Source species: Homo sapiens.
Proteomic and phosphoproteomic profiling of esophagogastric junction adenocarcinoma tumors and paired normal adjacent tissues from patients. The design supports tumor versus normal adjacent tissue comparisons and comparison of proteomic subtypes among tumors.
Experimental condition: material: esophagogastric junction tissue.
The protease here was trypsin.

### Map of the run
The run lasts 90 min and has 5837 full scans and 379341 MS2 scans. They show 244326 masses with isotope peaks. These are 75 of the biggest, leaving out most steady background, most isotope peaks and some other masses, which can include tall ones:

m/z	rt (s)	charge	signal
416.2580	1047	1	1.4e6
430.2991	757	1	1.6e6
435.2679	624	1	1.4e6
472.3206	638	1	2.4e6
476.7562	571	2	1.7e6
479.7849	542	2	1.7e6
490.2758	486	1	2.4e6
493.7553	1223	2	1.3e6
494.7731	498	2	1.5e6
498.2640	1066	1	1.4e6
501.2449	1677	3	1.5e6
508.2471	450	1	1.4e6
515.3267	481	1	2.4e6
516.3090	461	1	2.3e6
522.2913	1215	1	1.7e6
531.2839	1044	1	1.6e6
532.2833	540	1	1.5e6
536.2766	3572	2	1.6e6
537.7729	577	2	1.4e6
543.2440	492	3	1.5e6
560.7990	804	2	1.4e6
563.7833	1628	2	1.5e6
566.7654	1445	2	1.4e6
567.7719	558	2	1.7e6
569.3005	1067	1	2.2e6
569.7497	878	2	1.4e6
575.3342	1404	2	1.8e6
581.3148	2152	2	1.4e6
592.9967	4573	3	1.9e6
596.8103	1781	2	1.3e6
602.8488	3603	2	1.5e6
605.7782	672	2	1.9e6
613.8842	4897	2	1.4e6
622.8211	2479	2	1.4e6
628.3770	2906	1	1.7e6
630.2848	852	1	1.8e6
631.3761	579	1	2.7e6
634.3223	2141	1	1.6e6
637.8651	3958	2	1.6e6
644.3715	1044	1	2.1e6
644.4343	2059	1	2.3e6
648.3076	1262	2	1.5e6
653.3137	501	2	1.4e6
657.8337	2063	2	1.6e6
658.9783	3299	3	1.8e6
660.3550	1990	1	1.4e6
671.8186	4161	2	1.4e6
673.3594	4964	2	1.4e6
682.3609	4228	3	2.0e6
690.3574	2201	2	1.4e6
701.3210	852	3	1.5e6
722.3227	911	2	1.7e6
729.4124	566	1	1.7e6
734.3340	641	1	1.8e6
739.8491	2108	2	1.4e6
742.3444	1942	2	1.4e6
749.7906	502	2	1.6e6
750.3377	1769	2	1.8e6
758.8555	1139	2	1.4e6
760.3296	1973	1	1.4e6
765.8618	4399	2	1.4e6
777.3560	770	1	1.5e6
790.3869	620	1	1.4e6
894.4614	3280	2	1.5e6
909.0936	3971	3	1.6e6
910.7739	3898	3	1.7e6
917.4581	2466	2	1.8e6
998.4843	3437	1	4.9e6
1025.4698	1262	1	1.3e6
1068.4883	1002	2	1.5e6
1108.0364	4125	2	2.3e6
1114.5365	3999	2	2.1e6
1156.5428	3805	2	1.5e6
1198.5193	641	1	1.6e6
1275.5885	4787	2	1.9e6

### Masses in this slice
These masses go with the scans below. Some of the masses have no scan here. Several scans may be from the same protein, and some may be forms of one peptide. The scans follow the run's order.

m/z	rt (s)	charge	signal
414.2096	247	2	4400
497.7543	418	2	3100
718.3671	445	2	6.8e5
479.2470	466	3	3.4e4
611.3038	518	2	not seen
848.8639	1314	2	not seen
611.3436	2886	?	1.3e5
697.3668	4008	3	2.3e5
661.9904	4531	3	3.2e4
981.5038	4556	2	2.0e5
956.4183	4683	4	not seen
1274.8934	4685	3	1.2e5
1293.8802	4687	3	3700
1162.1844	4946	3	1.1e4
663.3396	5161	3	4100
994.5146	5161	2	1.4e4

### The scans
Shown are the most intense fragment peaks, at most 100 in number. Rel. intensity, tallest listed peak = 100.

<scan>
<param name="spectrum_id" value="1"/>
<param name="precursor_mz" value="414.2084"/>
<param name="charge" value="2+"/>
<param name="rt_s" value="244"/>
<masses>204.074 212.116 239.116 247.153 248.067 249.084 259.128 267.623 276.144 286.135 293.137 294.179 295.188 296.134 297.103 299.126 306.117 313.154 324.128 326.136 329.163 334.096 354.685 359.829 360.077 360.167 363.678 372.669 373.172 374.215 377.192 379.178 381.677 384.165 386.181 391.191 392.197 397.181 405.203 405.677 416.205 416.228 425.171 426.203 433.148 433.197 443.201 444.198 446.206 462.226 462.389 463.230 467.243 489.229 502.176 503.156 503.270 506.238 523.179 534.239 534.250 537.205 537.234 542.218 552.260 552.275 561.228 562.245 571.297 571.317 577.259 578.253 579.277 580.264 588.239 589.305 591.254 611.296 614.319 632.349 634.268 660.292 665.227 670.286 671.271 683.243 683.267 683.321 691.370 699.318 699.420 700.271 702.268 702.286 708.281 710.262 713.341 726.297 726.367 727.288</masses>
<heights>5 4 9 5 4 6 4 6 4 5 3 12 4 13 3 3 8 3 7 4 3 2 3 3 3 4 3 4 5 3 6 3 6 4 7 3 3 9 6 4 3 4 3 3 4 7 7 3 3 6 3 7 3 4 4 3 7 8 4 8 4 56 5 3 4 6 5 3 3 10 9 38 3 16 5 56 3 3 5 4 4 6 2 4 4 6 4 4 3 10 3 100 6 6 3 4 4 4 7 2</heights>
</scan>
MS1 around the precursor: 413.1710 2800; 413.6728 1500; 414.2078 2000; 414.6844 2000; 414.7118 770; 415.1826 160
Marked peaks:
294.179: y2 +FK
589.305: y5 +SAH
726.367: y6 +H
239.116: b2 +TH
397.181: b4 +SA
534.239: b5 +H
267.623: b5^2
571.297: y5-H2O
354.685: y6-H2O^2
405.203: p-H2O^2
Rank 1: THSAHFK
Probability: 75%
Alternative assignments: another sequence or form 25%
From: Amine oxidase [copper-containing] 3 (AOC3, Q16853), if the peptide is right

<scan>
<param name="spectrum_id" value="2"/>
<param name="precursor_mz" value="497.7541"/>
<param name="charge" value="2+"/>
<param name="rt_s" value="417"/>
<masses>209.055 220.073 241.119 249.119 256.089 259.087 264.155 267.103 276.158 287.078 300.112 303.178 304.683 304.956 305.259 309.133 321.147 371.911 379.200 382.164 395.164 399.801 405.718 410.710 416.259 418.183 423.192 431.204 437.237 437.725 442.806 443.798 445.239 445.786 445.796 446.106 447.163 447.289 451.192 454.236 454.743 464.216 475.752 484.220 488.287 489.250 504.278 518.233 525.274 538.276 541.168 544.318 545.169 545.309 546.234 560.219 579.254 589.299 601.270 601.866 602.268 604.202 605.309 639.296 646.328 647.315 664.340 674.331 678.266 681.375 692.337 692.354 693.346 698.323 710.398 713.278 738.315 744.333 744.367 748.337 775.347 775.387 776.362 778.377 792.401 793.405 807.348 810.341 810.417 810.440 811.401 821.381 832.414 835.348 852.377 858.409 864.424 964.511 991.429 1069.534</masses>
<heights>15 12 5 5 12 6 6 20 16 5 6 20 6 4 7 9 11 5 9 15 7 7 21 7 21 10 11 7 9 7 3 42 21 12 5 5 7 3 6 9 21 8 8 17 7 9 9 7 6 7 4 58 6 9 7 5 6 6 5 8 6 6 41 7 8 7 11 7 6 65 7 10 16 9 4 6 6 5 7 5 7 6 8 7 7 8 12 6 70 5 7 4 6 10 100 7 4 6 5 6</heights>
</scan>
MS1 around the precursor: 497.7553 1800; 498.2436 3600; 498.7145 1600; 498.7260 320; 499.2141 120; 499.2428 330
Marked peaks:
303.178: y2 +QR
416.259: y3 +L
544.318: y4 +Q
681.375: y5 +H
810.417: y6 +E
405.718: y6^2
454.236: y7^2 +P
451.192: b4
579.254: b5 +Q
692.337: b6 +L
264.155: y4-NH3^2
664.340: y5-NH3
792.401: y6-H2O
793.405: y6-NH3
445.239: y7-H2O^2
674.331: b6-H2O
489.250: p-NH3^2
395.164: EHQ internal
Rank 1: SPEHQLQR
Probability: 99%
From: Amine oxidase [copper-containing] 3 (AOC3, Q16853)

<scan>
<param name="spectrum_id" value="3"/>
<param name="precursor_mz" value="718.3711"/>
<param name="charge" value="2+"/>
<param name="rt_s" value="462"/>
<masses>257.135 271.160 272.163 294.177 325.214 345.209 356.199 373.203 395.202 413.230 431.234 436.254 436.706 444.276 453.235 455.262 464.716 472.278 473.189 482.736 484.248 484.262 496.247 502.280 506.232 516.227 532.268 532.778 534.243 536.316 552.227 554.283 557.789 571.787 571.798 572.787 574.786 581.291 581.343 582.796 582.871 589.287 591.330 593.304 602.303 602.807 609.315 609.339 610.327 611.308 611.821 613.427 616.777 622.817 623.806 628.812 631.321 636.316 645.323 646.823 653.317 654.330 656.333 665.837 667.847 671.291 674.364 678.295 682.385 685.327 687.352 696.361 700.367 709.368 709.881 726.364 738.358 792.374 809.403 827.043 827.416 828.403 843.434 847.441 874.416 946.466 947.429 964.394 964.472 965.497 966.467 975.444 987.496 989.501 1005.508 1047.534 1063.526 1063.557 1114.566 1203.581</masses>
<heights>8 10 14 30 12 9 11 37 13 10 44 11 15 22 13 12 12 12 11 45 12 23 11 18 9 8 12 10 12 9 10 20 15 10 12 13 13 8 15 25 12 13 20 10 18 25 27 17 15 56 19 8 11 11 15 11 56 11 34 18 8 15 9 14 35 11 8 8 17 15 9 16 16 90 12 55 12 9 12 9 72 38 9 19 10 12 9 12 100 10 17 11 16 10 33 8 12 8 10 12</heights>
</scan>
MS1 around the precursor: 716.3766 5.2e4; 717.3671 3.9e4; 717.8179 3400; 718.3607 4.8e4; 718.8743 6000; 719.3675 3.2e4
Marked peaks:
294.177: y2 +FK
431.234: y3 +H
502.280: y4 +A
726.364: y6 +HS
827.416: y7 +T
964.472: y8 +H
482.736: y8^2
1063.557: y9 +V
532.268: y9^2
582.796: y10^2 +T
611.308: y11^2 +G
667.847: y12^2 +L
272.163: b3 +TLG
373.203: b4 +T
472.278: b5 +V
609.339: b6 +H
847.441: b8 +TH
1005.508: b10 +SA
571.787: b11^2 +H
645.323: b12^2 +F
413.230: y3-H2O
484.262: y4-H2O
809.403: y7-H2O
946.466: y8-H2O
1203.581: y11-H2O
602.303: y11-H2O^2
602.807: y11-NH3^2
591.330: b6-H2O
987.496: b10-H2O
636.316: b12-H2O^2
581.343: a6
709.368: p-H2O^2
395.202: GTVH internal
Rank 1: TLGTVHTHSAHFK
Probability: 99%
From: Amine oxidase [copper-containing] 3 (AOC3, Q16853)

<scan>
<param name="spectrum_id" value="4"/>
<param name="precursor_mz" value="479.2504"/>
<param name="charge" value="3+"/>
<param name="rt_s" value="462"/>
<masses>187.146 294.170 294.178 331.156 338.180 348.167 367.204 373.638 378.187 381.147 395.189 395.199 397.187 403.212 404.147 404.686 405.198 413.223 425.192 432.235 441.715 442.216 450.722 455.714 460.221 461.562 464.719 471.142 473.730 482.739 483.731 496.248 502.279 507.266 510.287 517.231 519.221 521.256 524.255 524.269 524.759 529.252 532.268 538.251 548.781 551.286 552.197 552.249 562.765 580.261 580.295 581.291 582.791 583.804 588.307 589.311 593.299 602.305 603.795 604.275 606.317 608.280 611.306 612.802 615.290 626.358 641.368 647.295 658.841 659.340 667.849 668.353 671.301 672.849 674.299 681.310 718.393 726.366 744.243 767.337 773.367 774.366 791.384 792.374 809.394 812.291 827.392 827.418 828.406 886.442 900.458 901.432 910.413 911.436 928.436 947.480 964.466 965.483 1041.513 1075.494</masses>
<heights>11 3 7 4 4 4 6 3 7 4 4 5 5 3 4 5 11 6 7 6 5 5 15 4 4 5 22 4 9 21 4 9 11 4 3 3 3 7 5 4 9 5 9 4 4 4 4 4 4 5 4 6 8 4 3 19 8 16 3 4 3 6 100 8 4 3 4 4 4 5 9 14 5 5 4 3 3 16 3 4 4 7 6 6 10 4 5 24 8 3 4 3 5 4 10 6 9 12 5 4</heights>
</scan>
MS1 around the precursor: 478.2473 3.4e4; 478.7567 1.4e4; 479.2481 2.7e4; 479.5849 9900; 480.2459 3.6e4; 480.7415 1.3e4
Same neutral mass as scan 3, at another charge and at about the same time. Shared peaks include that scan's y6, y7, y8, y8^2, y9^2, y10^2, y11^2 and y12^2.
Marked peaks:
294.178: y2 +FK
502.279: y4 +AH
589.311: y5 +S
726.366: y6 +H
827.418: y7 +T
964.466: y8 +H
482.739: y8^2
532.268: y9^2 +V
582.791: y10^2 +T
611.306: y11^2 +G
667.849: y12^2 +L
809.394: y7-H2O
473.730: y8-H2O^2
602.305: y11-H2O^2
658.841: y12-H2O^2
659.340: y12-NH3^2
187.146: a2
338.180: TVH internal
668.353: y12^2+i
Rank 1: TLGTVHTHSAHFK
Probability: 99%
From: Amine oxidase [copper-containing] 3 (AOC3, Q16853)

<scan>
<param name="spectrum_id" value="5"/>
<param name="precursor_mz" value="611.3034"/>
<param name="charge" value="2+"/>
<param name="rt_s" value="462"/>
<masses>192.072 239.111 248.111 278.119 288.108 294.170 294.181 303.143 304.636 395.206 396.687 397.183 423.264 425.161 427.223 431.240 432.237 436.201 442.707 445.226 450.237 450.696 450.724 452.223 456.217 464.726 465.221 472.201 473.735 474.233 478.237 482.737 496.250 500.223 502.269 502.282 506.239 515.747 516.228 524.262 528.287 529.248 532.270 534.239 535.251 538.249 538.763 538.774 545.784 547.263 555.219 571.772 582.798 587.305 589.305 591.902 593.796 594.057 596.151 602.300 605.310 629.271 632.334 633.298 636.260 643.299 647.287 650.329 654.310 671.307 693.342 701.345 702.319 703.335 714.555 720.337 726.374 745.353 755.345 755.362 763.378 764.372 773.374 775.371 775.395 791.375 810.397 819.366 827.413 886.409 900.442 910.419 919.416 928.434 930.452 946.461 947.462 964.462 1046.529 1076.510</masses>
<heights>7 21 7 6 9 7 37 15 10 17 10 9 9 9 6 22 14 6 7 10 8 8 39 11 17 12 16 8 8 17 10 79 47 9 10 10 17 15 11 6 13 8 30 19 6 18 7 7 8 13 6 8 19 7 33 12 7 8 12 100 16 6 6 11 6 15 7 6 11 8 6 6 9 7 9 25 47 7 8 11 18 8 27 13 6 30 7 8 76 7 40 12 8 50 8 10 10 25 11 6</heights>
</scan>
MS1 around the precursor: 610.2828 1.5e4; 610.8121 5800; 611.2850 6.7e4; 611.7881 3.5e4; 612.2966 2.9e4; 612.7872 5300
Against scan 3, this peptide measures about 214.14 Da lighter. The peaks in common include that scan's y3, y4, y6, y7, y8, y8^2, y9^2 and y10^2. Shifted by that mass, divided by the ion's charge: scan 3's b6 to 395.206 (b4 here), b8 to 633.298 (b6 here), b10 to 791.375 (b8 here), b11^2 to 464.726 (b9^2 here), b12^2 to 538.249 (b10^2 here).
Marked peaks:
294.181: y2 +FK
431.240: y3 +H
502.282: y4 +A
589.305: y5 +S
726.374: y6 +H
827.413: y7 +T
964.462: y8 +H
482.737: y8^2
532.270: y9^2 +V
582.798: y10^2 +T
395.206: b4
496.250: b5 +T
633.298: b6 +H
720.337: b7 +S
791.375: b8 +A
928.434: b9 +H
464.726: b9^2
538.249: b10^2 +F
810.397: y7-NH3
946.461: y8-H2O
947.462: y8-NH3
473.735: y8-H2O^2
474.233: y8-NH3^2
1046.529: y9-NH3
478.237: b5-H2O
702.319: b7-H2O
773.374: b8-H2O
910.419: b9-H2O
529.248: b10-H2O^2
605.310: a6
763.378: a8
900.442: a9
602.300: p-H2O^2
239.111: HT internal
397.183: THSA internal
Rank 1: GTVHTHSAHFK
Probability: 99%
From: Amine oxidase [copper-containing] 3 (AOC3, Q16853)

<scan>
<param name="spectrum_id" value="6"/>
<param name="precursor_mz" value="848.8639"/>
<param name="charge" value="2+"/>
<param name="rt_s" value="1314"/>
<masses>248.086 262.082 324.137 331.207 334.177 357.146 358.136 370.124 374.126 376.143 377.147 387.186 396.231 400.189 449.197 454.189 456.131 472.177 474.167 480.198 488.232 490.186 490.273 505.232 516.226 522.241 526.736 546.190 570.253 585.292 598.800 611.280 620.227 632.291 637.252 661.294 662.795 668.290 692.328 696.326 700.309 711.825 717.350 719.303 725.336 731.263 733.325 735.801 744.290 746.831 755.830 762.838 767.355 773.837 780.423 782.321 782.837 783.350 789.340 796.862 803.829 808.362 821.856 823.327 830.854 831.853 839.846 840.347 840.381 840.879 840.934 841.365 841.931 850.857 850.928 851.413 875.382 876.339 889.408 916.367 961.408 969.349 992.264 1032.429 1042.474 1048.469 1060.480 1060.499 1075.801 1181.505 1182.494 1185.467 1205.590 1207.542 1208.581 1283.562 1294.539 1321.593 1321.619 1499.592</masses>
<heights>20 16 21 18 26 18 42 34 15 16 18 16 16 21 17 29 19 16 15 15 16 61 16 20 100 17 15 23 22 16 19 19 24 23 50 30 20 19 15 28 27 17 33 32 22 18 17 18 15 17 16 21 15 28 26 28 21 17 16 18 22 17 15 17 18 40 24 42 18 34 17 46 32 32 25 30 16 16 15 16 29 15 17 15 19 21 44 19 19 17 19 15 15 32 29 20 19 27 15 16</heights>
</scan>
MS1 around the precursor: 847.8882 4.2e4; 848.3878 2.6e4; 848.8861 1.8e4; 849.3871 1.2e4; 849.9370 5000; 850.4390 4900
Marked peaks:
248.086: y2 +ND
376.143: y3 +Q
490.186: y4 +N
637.252: y5 +F
1181.505: y11
387.186: b3 +KEE
516.226: b4 +E
700.309: b6 +PS
961.408: b9 +SSS
1060.480: b10 +V
1207.542: b11 +F
1321.593: b12 +N
661.294: b12^2
725.336: b13^2 +Q
358.136: y3-H2O
472.177: y4-H2O
620.227: y5-NH3
719.303: y6-NH3
1042.474: b10-H2O
773.837: b14-NH3^2
488.232: a4
840.347: p-NH3^2
334.177: SVF internal
Rank 1: KEEEPSSSSVFNQND
Probability: 99%
From: Amine oxidase [copper-containing] 3 (AOC3, Q16853)

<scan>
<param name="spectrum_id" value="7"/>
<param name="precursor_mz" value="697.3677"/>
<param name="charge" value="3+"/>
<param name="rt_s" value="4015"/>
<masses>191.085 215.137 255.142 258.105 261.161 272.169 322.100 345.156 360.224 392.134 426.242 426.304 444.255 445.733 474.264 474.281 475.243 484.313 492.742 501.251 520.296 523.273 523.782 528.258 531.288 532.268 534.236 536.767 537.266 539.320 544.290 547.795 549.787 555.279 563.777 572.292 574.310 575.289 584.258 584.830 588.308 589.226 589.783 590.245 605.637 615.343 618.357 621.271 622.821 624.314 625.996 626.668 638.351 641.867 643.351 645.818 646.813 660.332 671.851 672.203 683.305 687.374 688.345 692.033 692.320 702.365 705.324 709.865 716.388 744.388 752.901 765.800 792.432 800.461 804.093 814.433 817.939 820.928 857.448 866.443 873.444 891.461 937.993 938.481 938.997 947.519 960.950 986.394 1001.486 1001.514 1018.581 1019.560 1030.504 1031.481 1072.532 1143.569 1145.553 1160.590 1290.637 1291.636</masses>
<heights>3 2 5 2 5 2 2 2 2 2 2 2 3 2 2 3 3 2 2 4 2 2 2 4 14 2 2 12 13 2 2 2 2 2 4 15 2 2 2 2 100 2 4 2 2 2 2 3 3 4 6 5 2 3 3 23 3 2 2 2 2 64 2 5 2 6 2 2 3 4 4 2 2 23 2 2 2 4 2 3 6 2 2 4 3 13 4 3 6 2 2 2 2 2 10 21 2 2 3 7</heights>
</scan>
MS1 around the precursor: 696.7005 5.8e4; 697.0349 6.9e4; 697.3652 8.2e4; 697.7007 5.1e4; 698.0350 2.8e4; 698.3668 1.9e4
Marked peaks:
272.169: y2 +PR
444.255: y4 +AT
531.288: y5 +S
588.308: y6 +G
687.374: y7 +V
800.461: y8 +L
947.519: y9 +F
474.264: y9^2
1018.581: y10 +A
484.313: b4
615.343: b5 +M
744.388: b6 +E
873.444: b7 +E
1001.486: b8 +Q
501.251: b8^2
1072.532: b9 +A
536.767: b9^2
1143.569: b10 +A
572.292: b10^2
1290.637: b11 +F
645.818: b11^2
702.365: b12^2 +L
255.142: y2-NH3
426.242: y4-H2O
492.742: b8-NH3^2
528.258: b9-NH3^2
563.777: b10-NH3^2
258.105: EQ internal
261.161: FL internal
537.266: b9^2+i
Rank 1: KLLEMEEQAAFLVGSATPR
Probability: 99%
From: Amine oxidase [copper-containing] 3 (AOC3, Q16853)

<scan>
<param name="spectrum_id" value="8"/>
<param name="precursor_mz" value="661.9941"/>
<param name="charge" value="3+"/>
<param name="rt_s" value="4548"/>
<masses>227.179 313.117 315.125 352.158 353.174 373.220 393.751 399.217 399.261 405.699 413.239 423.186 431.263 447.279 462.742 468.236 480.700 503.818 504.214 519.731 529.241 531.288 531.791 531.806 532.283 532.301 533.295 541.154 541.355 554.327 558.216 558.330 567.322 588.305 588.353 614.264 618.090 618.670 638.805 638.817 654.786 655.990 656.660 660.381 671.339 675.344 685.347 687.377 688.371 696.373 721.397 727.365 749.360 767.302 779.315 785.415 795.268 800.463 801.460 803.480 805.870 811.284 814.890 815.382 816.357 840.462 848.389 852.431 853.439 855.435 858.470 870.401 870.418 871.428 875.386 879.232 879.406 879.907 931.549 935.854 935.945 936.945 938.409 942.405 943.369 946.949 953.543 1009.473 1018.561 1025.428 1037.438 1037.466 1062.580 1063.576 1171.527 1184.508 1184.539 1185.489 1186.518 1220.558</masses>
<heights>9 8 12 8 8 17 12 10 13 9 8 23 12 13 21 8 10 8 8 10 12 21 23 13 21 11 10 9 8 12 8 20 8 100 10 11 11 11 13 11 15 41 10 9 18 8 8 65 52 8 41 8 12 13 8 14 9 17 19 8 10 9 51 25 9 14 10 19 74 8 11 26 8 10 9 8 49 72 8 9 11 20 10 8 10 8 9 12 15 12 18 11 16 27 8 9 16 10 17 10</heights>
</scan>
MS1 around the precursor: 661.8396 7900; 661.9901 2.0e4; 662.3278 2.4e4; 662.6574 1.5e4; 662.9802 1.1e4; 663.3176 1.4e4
Against scan 7, the neutral mass is about 106.12 Da lighter. The peaks in common include scan 7's y5, y6, y7, y8 and y10. Moved by the same mass: that scan's b10 to 1037.466 (b9 here), b11 to 1184.539 (b10 here).
Marked peaks:
373.220: y3 +TPR
531.288: y5 +SA
588.305: y6 +G
687.377: y7 +V
800.463: y8 +L
1018.561: y10 +AF
749.360: y14^2
814.890: y15^2 +M
879.406: y16^2 +E
935.945: y17^2 +L
227.179: b2 +LL
1037.466: b9
1184.539: b10 +F
805.870: y15-H2O^2
870.401: y16-H2O^2
655.990: p-H2O^3
431.263: AFLV internal
541.154: EME(+21.98)E internal
879.907: y16^2+i
Rank 1: LLEMEEQAAFLVGSATPR + a sodium ion in place of a proton (+21.982 Da) (site open)
Probability: 90%
From: Amine oxidase [copper-containing] 3 (AOC3, Q16853)

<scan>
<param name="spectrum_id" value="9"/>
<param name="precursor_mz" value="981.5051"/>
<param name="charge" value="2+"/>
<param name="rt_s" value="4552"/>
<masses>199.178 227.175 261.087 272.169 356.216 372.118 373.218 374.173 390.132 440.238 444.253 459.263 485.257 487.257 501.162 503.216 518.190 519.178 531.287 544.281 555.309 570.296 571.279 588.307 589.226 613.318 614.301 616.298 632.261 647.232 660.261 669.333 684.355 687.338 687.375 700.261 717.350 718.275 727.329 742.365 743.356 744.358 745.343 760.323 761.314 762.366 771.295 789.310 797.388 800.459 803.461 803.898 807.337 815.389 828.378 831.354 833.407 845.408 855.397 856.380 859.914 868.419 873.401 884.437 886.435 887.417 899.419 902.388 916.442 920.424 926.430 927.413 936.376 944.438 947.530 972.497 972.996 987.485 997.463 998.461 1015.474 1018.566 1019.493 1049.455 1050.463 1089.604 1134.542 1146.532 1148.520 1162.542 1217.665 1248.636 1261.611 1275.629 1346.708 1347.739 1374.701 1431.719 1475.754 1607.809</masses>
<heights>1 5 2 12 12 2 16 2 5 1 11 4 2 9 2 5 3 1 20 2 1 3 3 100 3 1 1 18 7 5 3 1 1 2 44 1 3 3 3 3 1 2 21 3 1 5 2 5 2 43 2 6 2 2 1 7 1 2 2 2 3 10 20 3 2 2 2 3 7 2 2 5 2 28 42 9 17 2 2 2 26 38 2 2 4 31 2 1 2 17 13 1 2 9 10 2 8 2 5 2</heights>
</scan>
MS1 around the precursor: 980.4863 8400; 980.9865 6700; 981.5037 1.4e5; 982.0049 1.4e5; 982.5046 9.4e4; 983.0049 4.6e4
Compared with scan 8, this peptide measures about 21.96 Da lighter. Recurring here: scan 8's b2, y3, y5, y6, y7, y8 and y10. Moved by the same mass, divided by the ion's charge: scan 8's y15^2 to 803.898, y16^2 to 868.419.
Marked peaks:
272.169: y2 +PR
373.218: y3 +T
444.253: y4 +A
531.287: y5 +S
588.307: y6 +G
687.375: y7 +V
800.459: y8 +L
947.530: y9 +F
1018.566: y10 +A
1089.604: y11 +A
1217.665: y12 +Q
1346.708: y13 +E
1475.754: y14 +E
803.898: y15^2 +M
868.419: y16^2 +E
227.175: b2 +LL
356.216: b3 +E
487.257: b4 +M
616.298: b5 +E
745.343: b6 +E
873.401: b7 +Q
944.438: b8 +A
1015.474: b9 +A
1162.542: b10 +F
1275.629: b11 +L
1374.701: b12 +V
1431.719: b13 +G
570.296: y6-H2O
571.279: y6-NH3
859.914: y16-NH3^2
916.442: y17-NH3^2
727.329: b6-H2O
855.397: b7-H2O
856.380: b7-NH3
926.430: b8-H2O
927.413: b8-NH3
997.463: b9-H2O
199.178: a2
459.263: a4
717.350: a6
845.408: a7
987.485: a9
1134.542: a10
972.497: p-H2O^2
972.996: p-NH3^2
374.173: LEM internal
390.132: EME internal
503.216: LEME internal
518.190: MEEQ internal
519.178: EMEE internal
998.461: b9-H2O+i
Rank 1: LLEMEEQAAFLVGSATPR
Probability: 99%
From: Amine oxidase [copper-containing] 3 (AOC3, Q16853)

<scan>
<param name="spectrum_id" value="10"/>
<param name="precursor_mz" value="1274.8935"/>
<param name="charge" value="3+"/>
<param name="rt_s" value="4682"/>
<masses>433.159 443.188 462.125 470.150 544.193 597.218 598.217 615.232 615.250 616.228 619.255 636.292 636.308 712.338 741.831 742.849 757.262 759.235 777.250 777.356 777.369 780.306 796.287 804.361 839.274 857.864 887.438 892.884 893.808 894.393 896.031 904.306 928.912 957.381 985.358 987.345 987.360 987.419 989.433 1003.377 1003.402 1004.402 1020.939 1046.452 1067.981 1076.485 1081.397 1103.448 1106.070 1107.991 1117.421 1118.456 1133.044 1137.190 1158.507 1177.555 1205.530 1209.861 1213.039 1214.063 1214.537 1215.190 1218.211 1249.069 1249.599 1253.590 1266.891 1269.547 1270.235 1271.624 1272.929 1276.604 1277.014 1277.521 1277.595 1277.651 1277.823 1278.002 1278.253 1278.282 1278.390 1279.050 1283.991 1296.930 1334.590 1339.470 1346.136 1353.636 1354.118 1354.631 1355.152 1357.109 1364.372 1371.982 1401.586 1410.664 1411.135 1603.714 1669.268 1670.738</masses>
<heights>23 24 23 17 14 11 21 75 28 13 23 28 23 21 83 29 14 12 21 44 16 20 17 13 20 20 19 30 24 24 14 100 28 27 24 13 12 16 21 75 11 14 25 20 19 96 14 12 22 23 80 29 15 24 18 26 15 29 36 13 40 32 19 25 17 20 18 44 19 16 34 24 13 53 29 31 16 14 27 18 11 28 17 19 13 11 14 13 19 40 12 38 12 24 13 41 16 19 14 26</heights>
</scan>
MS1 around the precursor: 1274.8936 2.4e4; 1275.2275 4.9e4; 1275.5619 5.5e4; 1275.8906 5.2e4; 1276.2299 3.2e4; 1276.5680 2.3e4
Marked peaks:
989.433: y9
741.831: y14^2
777.356: y15^2 +A
892.884: y17^2 +AC(+57.02)
1076.485: y21^2
1133.044: y22^2 +L
1213.039: y23^2 +C(+57.02)
1353.636: y26^2 +PLA
1410.664: y27^2 +N
544.193: b6
615.232: b7 +A
904.306: b9 +C(+57.02)E
1003.377: b10 +V
1117.421: b11 +N
1253.590: y12-NH3
1067.981: y21-NH3^2
470.150: b5-NH3
597.218: b7-H2O
598.217: b7-NH3
757.262: b8-H2O
985.358: b10-H2O
Rank 1: GDQDAGAC(+57.02)EVNPLAC(+57.02)LPQAAAC(+57.02)APDLPAFSHGGFSHN
Probability: 90%
From: Amine oxidase [copper-containing] 3 (AOC3, Q16853)

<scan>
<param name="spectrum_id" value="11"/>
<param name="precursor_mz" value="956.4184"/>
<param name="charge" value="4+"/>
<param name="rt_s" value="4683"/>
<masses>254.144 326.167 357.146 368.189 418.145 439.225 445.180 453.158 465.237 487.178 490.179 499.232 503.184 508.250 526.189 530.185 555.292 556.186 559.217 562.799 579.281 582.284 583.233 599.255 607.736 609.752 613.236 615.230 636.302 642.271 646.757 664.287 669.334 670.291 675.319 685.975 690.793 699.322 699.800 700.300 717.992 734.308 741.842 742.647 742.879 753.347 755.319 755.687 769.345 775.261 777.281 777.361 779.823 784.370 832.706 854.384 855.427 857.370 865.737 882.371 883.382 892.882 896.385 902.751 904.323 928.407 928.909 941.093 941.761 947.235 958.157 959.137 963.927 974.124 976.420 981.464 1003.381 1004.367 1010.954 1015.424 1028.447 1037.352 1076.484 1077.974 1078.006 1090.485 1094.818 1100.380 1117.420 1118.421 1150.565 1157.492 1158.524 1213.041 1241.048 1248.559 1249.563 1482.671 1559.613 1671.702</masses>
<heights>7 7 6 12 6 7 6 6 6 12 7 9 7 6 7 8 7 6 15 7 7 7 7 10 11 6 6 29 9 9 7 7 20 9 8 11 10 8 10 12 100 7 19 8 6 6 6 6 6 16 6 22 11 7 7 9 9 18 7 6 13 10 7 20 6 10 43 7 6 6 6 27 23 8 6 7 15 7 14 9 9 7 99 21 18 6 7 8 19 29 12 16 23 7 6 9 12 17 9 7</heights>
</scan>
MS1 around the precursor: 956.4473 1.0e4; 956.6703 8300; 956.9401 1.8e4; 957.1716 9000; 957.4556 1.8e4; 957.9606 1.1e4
The same neutral mass as scan 10, at another charge and at about the same time. Shared peaks include that scan's b7, b10, b11, y14^2, y15^2, y17^2, y21^2 and y23^2.
Marked peaks:
357.146: y3 +SHN
755.319: y7
1157.492: y11
1482.671: y14 +PDL
741.842: y14^2
777.361: y15^2 +A
857.370: y16^2 +C(+57.02)
892.882: y17^2 +A
928.407: y18^2 +A
963.927: y19^2 +A
1076.484: y21^2 +PQ
717.992: y21^3
755.687: y22^3 +L
1213.041: y23^2 +C(+57.02)
1248.559: y24^2 +A
832.706: y24^3
902.751: y26^3 +PL
487.178: b5
615.230: b7 +GA
775.261: b8 +C(+57.02)
1003.381: b10 +EV
1117.420: b11 +N
1671.702: b16
526.189: b6-H2O
1100.380: b11-NH3
368.189: PQAA internal
439.225: PQAAA internal
499.232: C(+57.02)LPQ internal
555.292: PLAC(+57.02)L internal
599.255: PQAAAC(+57.02) internal
Rank 1: GDQDAGAC(+57.02)EVNPLAC(+57.02)LPQAAAC(+57.02)APDLPAFSHGGFSHN
Probability: 99%
From: Amine oxidase [copper-containing] 3 (AOC3, Q16853)

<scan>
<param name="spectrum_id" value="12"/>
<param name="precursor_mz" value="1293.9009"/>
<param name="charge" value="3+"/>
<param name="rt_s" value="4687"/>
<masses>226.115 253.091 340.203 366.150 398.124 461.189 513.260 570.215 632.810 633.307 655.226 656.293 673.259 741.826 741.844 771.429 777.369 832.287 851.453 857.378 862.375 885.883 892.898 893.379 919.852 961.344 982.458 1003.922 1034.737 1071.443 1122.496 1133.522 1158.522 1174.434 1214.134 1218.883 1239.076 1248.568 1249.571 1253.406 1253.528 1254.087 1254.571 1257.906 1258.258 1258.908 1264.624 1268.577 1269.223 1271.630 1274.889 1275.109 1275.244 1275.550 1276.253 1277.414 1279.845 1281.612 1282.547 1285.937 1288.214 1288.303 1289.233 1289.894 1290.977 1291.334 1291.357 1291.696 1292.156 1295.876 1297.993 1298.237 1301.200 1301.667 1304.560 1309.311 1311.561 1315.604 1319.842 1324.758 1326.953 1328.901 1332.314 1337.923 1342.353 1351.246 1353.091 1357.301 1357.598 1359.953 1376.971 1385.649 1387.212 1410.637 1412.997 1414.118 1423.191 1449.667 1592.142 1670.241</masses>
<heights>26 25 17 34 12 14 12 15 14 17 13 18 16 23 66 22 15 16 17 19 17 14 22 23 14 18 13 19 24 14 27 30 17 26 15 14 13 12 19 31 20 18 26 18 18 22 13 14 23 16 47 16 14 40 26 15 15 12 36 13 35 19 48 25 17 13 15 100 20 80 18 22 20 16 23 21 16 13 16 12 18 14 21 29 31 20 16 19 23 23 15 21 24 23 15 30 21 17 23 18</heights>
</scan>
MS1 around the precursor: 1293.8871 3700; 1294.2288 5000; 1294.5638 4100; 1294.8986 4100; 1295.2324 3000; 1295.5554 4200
Marked peaks:
1385.649: y13
741.844: y14^2 +P
777.369: y15^2 +A
857.378: y16^2 +C(+57.02)
892.898: y17^2 +A
1248.568: y24^2
1410.637: y27^2 +NPL
832.287: b8
961.344: b9 +E
1174.434: b11 +VN
253.091: y2-NH3
655.226: b7-NH3
1288.214: p-NH3^3
Rank 1: (+57.02)-GDQDAGAC(+57.02)EVNPLAC(+57.02)LPQAAAC(+57.02)APDLPAFSHGGFSHN
Probability: 30%
Alternative assignments: another sequence or form 70%
From: Amine oxidase [copper-containing] 3 (AOC3, Q16853), if the peptide is right

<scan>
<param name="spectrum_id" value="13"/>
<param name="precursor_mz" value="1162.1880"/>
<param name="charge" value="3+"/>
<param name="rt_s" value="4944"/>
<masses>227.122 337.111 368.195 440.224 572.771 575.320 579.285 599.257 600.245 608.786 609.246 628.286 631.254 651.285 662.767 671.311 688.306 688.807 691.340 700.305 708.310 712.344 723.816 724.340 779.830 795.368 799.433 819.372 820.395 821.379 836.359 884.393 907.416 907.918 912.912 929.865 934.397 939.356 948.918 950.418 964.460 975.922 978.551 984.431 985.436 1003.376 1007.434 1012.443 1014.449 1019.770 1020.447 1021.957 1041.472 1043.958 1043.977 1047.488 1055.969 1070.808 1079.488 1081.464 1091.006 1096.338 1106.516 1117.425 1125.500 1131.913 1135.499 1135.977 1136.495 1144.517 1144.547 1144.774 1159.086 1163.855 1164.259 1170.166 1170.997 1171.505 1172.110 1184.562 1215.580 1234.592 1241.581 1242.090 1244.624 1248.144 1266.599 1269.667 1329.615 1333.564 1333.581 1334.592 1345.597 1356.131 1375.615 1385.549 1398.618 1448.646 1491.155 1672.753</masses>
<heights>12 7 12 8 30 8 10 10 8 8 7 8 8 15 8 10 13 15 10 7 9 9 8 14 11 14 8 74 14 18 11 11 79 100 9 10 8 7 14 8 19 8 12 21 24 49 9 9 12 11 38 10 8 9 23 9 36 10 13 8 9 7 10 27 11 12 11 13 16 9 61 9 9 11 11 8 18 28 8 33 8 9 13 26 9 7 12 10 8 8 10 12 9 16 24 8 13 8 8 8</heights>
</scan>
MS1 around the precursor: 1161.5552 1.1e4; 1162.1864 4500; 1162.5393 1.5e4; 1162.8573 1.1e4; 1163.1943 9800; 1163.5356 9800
Relative to scan 11, this peptide measures about 338.10 Da lighter. Shared peaks include scan 11's b10 and b11. Shifted by that mass, divided by the ion's charge: that scan's y11 to 819.372 (y8 here), y14 to 1144.547 (y11 here), y16^2 to 688.306 (y13^2 here), y17^2 to 723.816 (y14^2 here), y21^2 to 907.416 (y18^2 here).
Marked peaks:
651.285: y6
819.372: y8 +PA
1047.488: y10 +DL
1144.547: y11 +P
572.771: y11^2
1215.580: y12 +A
1375.615: y13 +C(+57.02)
688.306: y13^2
723.816: y14^2 +A
907.416: y18^2
1043.977: y20^2 +C(+57.02)L
1079.488: y21^2 +A
1184.562: y23^2 +PL
1241.581: y24^2 +N
1003.376: b10
1117.425: b11 +N
1398.618: b14 +PLA
1491.155: y29-NH3^2
368.195: PQAA internal
599.257: PQAAAC(+57.02) internal
688.807: y13^2+i
907.918: y18^2+i
1242.090: y24^2+i
Rank 1: GDQDAGAC(+57.02)EVNPLAC(+57.02)LPQAAAC(+57.02)APDLPAFSHGGF
Probability: 90%
From: Amine oxidase [copper-containing] 3 (AOC3, Q16853)

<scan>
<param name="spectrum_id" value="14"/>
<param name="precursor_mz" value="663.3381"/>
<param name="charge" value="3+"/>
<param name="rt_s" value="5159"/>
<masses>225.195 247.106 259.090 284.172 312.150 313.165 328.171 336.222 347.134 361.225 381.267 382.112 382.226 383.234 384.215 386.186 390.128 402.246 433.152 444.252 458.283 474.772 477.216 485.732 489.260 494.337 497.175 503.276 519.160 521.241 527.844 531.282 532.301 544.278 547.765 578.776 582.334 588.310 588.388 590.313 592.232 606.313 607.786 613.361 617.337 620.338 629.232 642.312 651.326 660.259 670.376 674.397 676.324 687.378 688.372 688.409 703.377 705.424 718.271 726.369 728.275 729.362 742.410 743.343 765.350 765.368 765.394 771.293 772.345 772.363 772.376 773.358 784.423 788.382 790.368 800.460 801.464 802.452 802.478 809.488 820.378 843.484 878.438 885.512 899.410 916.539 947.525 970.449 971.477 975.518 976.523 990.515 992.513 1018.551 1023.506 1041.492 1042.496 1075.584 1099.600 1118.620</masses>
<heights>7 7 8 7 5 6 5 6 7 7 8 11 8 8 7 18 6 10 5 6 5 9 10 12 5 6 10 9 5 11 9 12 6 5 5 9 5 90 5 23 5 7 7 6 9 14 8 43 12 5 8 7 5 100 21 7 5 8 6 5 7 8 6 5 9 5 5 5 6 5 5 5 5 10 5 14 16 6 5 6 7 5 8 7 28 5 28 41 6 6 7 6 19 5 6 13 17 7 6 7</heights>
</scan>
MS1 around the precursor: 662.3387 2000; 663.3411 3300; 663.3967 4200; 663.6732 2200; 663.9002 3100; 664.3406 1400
Against scan 9, this peptide measures about 26.00 Da heavier. Shared peaks include scan 9's y4, y5, y6, y7, y8, y9 and y10. Moved by the same mass: that scan's b7 to 899.410, b8 to 970.449, b9 to 1041.492.
Marked peaks:
444.252: y4
531.282: y5 +S
588.310: y6 +G
687.378: y7 +V
800.460: y8 +L
947.525: y9 +F
1018.551: y10 +A
382.226: b3 +(+26.02)-LLE
642.312: b5 +ME
899.410: b7 +EQ
970.449: b8 +A
1041.492: b9 +A
729.362: y14-H2O^2
225.195: a2
390.128: EME internal
1042.496: b9+i
Rank 1: (+26.02)-LLEMEEQAAFLVGSATPR
Probability: 75%
Alternative assignments: another sequence or form 25%
From: Amine oxidase [copper-containing] 3 (AOC3, Q16853), if the peptide is right

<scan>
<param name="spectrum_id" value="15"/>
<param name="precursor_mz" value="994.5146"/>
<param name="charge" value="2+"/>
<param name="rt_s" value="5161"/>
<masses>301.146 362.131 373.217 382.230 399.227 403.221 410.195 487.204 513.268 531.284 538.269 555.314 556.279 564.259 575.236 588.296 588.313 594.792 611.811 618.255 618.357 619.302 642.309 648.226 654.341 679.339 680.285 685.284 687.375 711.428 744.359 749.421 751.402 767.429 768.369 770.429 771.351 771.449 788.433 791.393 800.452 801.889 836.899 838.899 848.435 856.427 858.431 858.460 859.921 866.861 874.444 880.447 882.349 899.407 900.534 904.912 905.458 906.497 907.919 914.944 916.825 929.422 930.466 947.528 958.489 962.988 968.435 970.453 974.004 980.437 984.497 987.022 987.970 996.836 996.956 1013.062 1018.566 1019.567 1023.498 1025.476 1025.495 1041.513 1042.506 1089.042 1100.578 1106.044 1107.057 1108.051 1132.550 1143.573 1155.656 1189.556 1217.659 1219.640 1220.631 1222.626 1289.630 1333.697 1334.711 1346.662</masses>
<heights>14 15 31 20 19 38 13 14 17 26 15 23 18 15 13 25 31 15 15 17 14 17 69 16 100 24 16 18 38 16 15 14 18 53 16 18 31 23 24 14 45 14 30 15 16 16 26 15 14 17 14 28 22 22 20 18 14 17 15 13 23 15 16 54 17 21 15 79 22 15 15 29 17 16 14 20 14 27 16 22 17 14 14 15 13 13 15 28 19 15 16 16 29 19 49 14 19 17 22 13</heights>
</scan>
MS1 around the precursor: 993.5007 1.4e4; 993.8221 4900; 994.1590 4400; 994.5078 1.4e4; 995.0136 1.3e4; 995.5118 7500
Against scan 9, the neutral mass is about 26.02 Da heavier. Shared peaks include scan 9's y3, y5, y6, y7, y8, y9, y10 and y12. Moved by the same mass: that scan's b3 to 382.230, b4 to 513.268, b5 to 642.309, b6 to 771.351, b7 to 899.407.
Marked peaks:
373.217: y3 +TPR
531.284: y5 +SA
588.313: y6 +G
687.375: y7 +V
800.452: y8 +L
947.528: y9 +F
1018.566: y10 +A
1217.659: y12 +QA
382.230: b3 +(+26.02)-LLE
513.268: b4 +M
642.309: b5 +E
771.351: b6 +E
899.407: b7 +Q
970.453: b8 +A
1041.513: b9 +A
859.921: y16-NH3^2
1023.498: b9-H2O
Rank 1: (+26.02)-LLEMEEQAAFLVGSATPR
Probability: 90%
From: Amine oxidase [copper-containing] 3 (AOC3, Q16853)

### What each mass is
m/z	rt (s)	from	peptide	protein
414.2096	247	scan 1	THSAHFK (uncertain)	AOC3, if the peptide is right
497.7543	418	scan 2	SPEHQLQR	AOC3
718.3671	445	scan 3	TLGTVHTHSAHFK	AOC3
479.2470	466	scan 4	TLGTVHTHSAHFK	AOC3
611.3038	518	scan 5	GTVHTHSAHFK	AOC3
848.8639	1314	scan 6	KEEEPSSSSVFNQND	AOC3
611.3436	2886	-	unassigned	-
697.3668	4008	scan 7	KLLEMEEQAAFLVGSATPR	AOC3
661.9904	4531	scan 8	LLEMEEQAAFLVGSATPR with a sodium ion in place of a proton (+21.982 Da); the site is not settled	AOC3
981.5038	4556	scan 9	LLEMEEQAAFLVGSATPR	AOC3
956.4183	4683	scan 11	GDQDAGAC(+57.02)EVNPLAC(+57.02)LPQAAAC(+57.02)APDLPAFSHGGFSHN	AOC3
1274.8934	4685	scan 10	GDQDAGAC(+57.02)EVNPLAC(+57.02)LPQAAAC(+57.02)APDLPAFSHGGFSHN	AOC3
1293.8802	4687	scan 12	(+57.02)-GDQDAGAC(+57.02)EVNPLAC(+57.02)LPQAAAC(+57.02)APDLPAFSHGGFSHN (only a guess)	AOC3, if the peptide is right
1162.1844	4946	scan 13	GDQDAGAC(+57.02)EVNPLAC(+57.02)LPQAAAC(+57.02)APDLPAFSHGGF	AOC3
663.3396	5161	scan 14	(+26.02)-LLEMEEQAAFLVGSATPR (uncertain)	AOC3, if the peptide is right
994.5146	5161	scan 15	(+26.02)-LLEMEEQAAFLVGSATPR	AOC3

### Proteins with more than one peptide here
- Scans 2, 3, 4, 5, 6, 7, 8, 9, 10, 11, 13 and 15: 8 peptides of Amine oxidase [copper-containing] 3 (AOC3, Q16853). These scans cover residues 515-527, 554-561, 567-585, 638-652 and 727-763 of its 763 residues. Scans 1, 12 and 14 may belong here too.